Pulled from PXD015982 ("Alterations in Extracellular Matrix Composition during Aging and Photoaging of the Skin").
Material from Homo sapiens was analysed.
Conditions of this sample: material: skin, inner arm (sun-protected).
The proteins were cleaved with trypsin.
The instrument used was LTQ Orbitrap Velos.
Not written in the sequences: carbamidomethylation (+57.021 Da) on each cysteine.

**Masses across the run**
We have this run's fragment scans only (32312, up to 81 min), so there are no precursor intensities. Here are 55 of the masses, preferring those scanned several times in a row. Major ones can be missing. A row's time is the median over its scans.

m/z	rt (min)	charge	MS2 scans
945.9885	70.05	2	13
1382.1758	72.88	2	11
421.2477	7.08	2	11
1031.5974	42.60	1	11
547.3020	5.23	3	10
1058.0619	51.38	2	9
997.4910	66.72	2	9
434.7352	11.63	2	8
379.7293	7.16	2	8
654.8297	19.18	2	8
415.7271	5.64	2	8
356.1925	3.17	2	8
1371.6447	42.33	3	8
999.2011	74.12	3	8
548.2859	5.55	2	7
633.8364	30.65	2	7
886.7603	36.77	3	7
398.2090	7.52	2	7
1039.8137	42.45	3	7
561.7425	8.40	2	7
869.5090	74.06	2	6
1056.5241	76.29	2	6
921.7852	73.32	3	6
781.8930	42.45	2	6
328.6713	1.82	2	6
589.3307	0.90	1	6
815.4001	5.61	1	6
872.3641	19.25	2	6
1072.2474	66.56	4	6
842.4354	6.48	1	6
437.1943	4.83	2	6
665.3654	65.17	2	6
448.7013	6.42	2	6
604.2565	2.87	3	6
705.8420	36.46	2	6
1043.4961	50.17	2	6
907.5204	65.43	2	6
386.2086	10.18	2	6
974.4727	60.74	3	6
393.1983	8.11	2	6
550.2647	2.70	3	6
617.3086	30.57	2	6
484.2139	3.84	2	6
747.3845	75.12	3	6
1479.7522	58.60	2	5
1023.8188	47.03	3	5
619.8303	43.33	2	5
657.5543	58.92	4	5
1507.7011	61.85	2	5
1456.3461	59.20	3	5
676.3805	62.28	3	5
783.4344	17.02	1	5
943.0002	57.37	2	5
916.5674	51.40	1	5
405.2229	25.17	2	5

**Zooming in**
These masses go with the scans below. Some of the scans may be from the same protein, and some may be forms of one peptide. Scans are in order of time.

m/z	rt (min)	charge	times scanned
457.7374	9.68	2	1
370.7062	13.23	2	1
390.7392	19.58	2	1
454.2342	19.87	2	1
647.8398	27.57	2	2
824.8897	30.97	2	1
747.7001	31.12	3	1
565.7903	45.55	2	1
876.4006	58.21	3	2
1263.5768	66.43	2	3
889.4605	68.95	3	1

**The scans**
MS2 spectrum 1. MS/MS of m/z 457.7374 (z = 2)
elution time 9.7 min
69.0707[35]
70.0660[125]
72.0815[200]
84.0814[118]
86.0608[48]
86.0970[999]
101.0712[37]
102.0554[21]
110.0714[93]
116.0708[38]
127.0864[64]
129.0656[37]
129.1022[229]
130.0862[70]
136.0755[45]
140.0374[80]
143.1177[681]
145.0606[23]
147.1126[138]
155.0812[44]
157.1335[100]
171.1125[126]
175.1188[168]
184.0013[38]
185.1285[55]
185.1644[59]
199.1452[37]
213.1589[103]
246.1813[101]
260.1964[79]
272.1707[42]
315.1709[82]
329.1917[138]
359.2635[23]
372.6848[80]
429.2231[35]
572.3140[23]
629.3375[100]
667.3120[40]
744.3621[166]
Assigned peaks:
m/z 86.0970: imm. L/I
m/z 143.1177: a2
m/z 175.1188: y1
m/z 744.3621: y7
m/z 329.1917: y3
m/z 171.1125: b2
m/z 70.0660: imm. P
m/z 84.0814: imm. K-NH3
m/z 629.3375: y6
m/z 315.1709: y6++
m/z 372.6848: y7++
m/z 127.0864: int. GP-CO
m/z 155.0812: int. GP
m/z 272.1707: y2
m/z 429.2231: y8++
m/z 572.3140: y5
First choice: GLDGDKGPR
Match confidence: 99%
Competing matches: none

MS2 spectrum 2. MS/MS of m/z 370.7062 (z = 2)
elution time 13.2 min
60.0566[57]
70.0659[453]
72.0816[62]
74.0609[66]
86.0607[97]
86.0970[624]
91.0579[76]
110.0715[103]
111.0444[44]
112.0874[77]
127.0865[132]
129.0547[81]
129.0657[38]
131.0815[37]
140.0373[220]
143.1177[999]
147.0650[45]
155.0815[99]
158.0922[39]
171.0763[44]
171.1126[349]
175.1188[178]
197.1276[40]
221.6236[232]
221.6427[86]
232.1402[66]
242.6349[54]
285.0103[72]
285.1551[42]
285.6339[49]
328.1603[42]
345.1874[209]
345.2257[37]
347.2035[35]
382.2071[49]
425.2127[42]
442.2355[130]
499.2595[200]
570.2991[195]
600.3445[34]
Assigned peaks:
m/z 143.1177: a2
m/z 86.0970: imm. L/I
m/z 70.0659: imm. P
m/z 171.1126: b2
m/z 221.6236: y4++
m/z 345.1874: y3
m/z 499.2595: y5
m/z 570.2991: y6
m/z 175.1188: y1
m/z 127.0865: int. GP-CO
m/z 442.2355: y4
m/z 155.0815: int. GP
m/z 112.0874: imm. R-NH3
m/z 232.1402: y2
m/z 171.0763: int. P[+15.9949]G
m/z 328.1603: y3-NH3
m/z 425.2127: y4-NH3
m/z 158.0922: y1-NH3
m/z 129.0657: int. AG
First choice: GLAGPP[+15.9949]GR
Match confidence: 75%
Competing matches: none

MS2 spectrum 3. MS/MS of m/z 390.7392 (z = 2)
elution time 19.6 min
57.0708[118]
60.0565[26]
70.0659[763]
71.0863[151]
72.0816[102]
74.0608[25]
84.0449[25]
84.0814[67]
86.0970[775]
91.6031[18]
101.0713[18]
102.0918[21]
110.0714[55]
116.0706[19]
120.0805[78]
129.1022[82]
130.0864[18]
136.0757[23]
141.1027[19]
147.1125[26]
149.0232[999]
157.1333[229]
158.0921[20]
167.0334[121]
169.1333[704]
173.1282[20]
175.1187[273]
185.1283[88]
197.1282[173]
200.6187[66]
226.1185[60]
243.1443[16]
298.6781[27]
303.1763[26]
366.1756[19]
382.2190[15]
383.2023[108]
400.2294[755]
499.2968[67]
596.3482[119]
Assigned peaks:
m/z 86.0970: imm. L/I
m/z 70.0659: imm. P
m/z 400.2294: y3
m/z 169.1333: int. PV-CO
m/z 175.1187: y1
m/z 157.1333: a2
m/z 197.1282: int. PV
m/z 596.3482: y5
m/z 383.2023: y3-NH3
m/z 72.0816: imm. V
m/z 185.1283: b2
m/z 499.2968: y4
m/z 226.1185: int. PQ
m/z 298.6781: y5++
m/z 303.1763: y2
m/z 84.0449: imm. Q-NH3
m/z 158.0921: y1-NH3
m/z 101.0713: imm. Q
m/z 382.2190: y3-H2O
First choice: LAPVPQR
Match confidence: 99%
Competing matches: none

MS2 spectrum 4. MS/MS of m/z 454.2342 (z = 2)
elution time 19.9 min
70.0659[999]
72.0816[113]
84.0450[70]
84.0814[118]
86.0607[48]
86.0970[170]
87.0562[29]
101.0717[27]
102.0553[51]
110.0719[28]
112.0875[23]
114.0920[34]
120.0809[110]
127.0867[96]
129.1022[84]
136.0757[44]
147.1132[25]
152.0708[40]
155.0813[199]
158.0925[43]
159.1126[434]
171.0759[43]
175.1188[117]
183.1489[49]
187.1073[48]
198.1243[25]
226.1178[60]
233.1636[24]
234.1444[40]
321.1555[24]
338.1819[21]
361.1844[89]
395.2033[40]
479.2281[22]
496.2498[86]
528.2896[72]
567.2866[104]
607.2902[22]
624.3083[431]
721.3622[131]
Assigned peaks:
m/z 70.0659: imm. P
m/z 159.1126: a2
m/z 624.3083: y6
m/z 155.0813: int. PG
m/z 721.3622: y7
m/z 175.1188: y1
m/z 72.0816: imm. V
m/z 567.2866: y5
m/z 127.0867: int. PG-CO
m/z 361.1844: y7++
m/z 496.2498: y4
m/z 226.1178: int. PGA
m/z 187.1073: b2
m/z 136.0757: imm. Y
m/z 158.0925: y1-NH3
m/z 395.2033: y3
m/z 321.1555: y2-NH3
m/z 112.0875: imm. R-NH3
m/z 479.2281: y4-NH3
m/z 338.1819: y2
First choice: SVPGATGYR
Match confidence: 99%
Competing matches: none

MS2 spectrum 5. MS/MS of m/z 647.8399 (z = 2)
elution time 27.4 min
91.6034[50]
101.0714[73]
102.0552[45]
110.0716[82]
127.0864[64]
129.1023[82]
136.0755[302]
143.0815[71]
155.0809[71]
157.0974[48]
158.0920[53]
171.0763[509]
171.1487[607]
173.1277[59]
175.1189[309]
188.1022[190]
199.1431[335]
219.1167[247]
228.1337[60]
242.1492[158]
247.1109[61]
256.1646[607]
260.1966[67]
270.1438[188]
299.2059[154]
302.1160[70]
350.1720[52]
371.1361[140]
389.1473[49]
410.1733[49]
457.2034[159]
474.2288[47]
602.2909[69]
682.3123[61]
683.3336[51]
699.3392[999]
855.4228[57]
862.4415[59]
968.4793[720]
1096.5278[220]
Assigned peaks:
m/z 699.3392: y7
m/z 968.4793: y10
m/z 256.1646: b3
m/z 171.1487: a2
m/z 171.0763: int. P[+15.9949]G
m/z 199.1431: b2
m/z 175.1189: y1
m/z 1096.5278: y12
m/z 270.1438: int. P[+15.9949]GV
m/z 457.2034: y4-NH3
m/z 129.1023: int. VG-CO
m/z 143.0815: int. P[+15.9949]G-CO
m/z 155.0809: int. PG
m/z 602.2909: y6
m/z 127.0864: int. PG-CO
m/z 682.3123: y7-NH3
m/z 228.1337: int. VGA
m/z 855.4228: y9
m/z 158.0920: y1-NH3
m/z 350.1720: y7++
m/z 157.0974: int. VG
m/z 474.2288: y4
m/z 102.0552: imm. E
First choice: VVGAP[+15.9949]GVPGAP[+15.9949]GER
Match confidence: 75%
Competing matches: none

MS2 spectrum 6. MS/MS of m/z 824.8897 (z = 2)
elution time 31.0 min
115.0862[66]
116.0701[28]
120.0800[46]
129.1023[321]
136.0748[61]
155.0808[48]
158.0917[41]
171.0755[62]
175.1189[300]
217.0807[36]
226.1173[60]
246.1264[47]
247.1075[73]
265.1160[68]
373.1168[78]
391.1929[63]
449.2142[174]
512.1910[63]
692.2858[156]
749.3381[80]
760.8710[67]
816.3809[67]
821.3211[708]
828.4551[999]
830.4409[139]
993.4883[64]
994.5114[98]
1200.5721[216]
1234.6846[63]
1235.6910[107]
Assigned peaks:
m/z 828.4551: y7
m/z 821.3211: b6
m/z 175.1189: y1
m/z 1200.5721: y10
m/z 449.2142: b3
m/z 373.1168: int. PCD
m/z 265.1160: a2
m/z 816.3809: precursor-NH3++
m/z 391.1929: y3
m/z 136.0748: imm. Y
m/z 226.1173: int. PQ
m/z 158.0917: y1-NH3
m/z 217.0807: int. SE
First choice: EYRPCDPQLVSER
Match confidence: 90%
Competing matches: none

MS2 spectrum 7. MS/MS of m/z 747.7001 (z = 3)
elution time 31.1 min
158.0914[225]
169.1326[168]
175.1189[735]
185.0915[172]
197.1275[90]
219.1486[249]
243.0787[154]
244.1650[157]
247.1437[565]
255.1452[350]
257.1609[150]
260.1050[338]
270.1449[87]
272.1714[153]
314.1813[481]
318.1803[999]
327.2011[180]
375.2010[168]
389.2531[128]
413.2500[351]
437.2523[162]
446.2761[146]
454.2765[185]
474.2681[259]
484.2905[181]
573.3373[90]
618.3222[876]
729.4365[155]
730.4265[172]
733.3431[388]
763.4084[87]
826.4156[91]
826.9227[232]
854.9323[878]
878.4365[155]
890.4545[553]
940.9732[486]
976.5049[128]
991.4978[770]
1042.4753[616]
Assigned peaks:
m/z 854.9323: y17++
m/z 618.3222: y6
m/z 991.4978: y20++
m/z 175.1189: y1
m/z 1042.4753: y10
m/z 890.4545: y18++
m/z 940.9732: y19++
m/z 733.3431: y7
m/z 255.1452: y2-NH3
m/z 260.1050: b2
m/z 158.0914: y1-NH3
m/z 454.2765: int. PVTR
m/z 169.1326: int. VP-CO
m/z 272.1714: y2
m/z 826.4156: y16++
m/z 197.1275: int. VP
First choice: VCTTAGGVPVTRPPDDSTSAPR
Match confidence: 90%
Competing matches: none

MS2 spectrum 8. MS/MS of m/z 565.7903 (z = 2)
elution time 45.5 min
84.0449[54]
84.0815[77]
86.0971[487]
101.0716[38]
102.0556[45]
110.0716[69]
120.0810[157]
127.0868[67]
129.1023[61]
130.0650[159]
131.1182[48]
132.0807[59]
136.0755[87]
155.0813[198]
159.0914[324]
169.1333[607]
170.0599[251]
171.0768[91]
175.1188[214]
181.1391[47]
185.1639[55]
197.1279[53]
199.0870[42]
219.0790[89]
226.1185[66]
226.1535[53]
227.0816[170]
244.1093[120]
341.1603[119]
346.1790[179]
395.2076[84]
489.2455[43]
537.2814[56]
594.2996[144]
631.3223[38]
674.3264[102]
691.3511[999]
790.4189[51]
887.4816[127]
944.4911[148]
Assigned peaks:
m/z 691.3511: y7
m/z 169.1333: int. PV-CO
m/z 159.0914: imm. W
m/z 175.1188: y1
m/z 155.0813: int. GP
m/z 346.1790: y7++
m/z 120.0810: imm. F
m/z 944.4911: y10
m/z 594.2996: b6
m/z 244.1093: b2
m/z 341.1603: b3
m/z 674.3264: y7-NH3
m/z 127.0868: int. GP-CO
m/z 226.1185: int. PGA
m/z 537.2814: b5
m/z 197.1279: int. PV
m/z 790.4189: y8
First choice: WGPVPGASGFR
Match confidence: 99%
Competing matches: none

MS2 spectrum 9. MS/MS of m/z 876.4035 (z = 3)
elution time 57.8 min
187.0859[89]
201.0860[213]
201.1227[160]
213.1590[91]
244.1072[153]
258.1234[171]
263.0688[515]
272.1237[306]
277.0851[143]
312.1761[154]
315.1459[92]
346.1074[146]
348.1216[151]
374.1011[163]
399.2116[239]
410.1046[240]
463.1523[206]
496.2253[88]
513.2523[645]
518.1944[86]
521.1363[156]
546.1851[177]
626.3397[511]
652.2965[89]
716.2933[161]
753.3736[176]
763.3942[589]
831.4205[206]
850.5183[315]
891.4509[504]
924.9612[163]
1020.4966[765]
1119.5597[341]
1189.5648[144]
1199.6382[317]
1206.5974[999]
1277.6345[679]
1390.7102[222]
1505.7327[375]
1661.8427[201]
Assigned peaks:
m/z 1206.5974: y10
m/z 1020.4966: y8
m/z 1277.6345: y11
m/z 513.2523: y4
m/z 763.3942: y6
m/z 263.0688: int. M[+15.9949]D
m/z 626.3397: y5
m/z 891.4509: y7
m/z 1505.7327: y13
m/z 1119.5597: y9
m/z 272.1237: int. GVD
m/z 410.1046: int. M[+15.9949]DM[+15.9949]
m/z 399.2116: y3
m/z 1390.7102: y12
m/z 201.0860: b2
m/z 463.1523: b4
m/z 831.4205: y15++
m/z 1661.8427: y15
m/z 546.1851: b5-CH4SO
m/z 753.3736: y13++
m/z 258.1234: int. AW
m/z 716.2933: b7-CH4SO
m/z 312.1761: y2
m/z 244.1072: int. WG
m/z 348.1216: b3
m/z 1189.5648: y10-NH3
m/z 277.0851: int. EM[+15.9949]
m/z 315.1459: int. AWG
m/z 496.2253: y4-NH3
First choice: AEM[+15.9949]DM[+15.9949]VAWGVDLASVEQHINSHR
Match confidence: 99%
Competing matches: none

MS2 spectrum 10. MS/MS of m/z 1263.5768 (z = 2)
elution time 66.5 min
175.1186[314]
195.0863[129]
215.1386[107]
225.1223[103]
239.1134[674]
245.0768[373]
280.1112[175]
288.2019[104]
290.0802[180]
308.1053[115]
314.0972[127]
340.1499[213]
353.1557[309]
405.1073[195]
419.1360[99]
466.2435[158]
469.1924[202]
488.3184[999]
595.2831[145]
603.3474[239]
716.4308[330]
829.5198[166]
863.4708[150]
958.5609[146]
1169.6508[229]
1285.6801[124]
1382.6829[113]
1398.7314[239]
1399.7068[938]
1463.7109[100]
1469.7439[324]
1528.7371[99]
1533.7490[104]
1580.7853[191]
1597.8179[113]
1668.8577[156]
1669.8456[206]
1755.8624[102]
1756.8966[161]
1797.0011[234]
Assigned peaks:
m/z 488.3184: y4
m/z 716.4308: y6
m/z 175.1186: y1
m/z 603.3474: y5
m/z 1169.6508: y10-CH4SO
m/z 340.1499: b3-H2O
m/z 469.1924: b4-H2O
m/z 405.1073: int. DEC
m/z 829.5198: y7
m/z 1668.8577: y15-CH4SO
m/z 958.5609: y8
m/z 1597.8179: y14-CH4SO
m/z 215.1386: a2
m/z 1533.7490: y13
m/z 288.2019: y2
m/z 225.1223: b2-H2O
First choice: ELDECFAQANDQM[+15.9949]EILDSLIR
Match confidence: 90%
Competing matches: none

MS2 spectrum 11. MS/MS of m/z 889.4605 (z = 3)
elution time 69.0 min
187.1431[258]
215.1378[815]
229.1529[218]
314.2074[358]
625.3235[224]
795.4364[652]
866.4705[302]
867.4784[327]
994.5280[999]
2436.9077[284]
Assigned peaks:
m/z 994.5280: y9
m/z 215.1378: b2
m/z 795.4364: y7
m/z 314.2074: b3
m/z 867.4784: y8 13C
m/z 866.4705: y8
m/z 187.1431: a2
m/z 625.3235: y5
First choice: TLVLPGSQTAFDLDDVQAGLSYTVR
Match confidence: 90%
Competing matches: none

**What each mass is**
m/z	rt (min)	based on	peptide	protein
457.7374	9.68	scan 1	GLDGDKGPR	COL7A1
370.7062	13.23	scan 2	GLAGPP[+15.9949]GR (uncertain)	COL7A1, if the peptide is right
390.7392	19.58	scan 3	LAPVPQR	LAMB3
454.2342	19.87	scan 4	SVPGATGYR	COL7A1
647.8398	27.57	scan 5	VVGAP[+15.9949]GVPGAP[+15.9949]GER (uncertain)	COL7A1, if the peptide is right
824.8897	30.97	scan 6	EYRPCDPQLVSER	SPTBN2
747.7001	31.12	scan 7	VCTTAGGVPVTRPPDDSTSAPR	COL7A1
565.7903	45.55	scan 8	WGPVPGASGFR	COL7A1
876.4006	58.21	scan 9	AEM[+15.9949]DM[+15.9949]VAWGVDLASVEQHINSHR	DSP
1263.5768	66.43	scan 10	ELDECFAQANDQM[+15.9949]EILDSLIR	DSP
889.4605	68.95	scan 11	TLVLPGSQTAFDLDDVQAGLSYTVR	COL7A1

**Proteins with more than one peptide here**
- Scans 1, 4, 7, 8 and 11: 5 peptides of Collagen alpha-1(VII) chain (COL7A1, Q02388). These scans cover residues 215-236, 349-357, 550-574, 618-628 and 2545-2553 of its 2944 residues. Scans 2 and 5 may belong here too.
- Scans 9 and 10: 2 peptides of Desmoplakin (DSP, P15924). These scans cover residues 106-126 and 200-222 of its 2871 residues.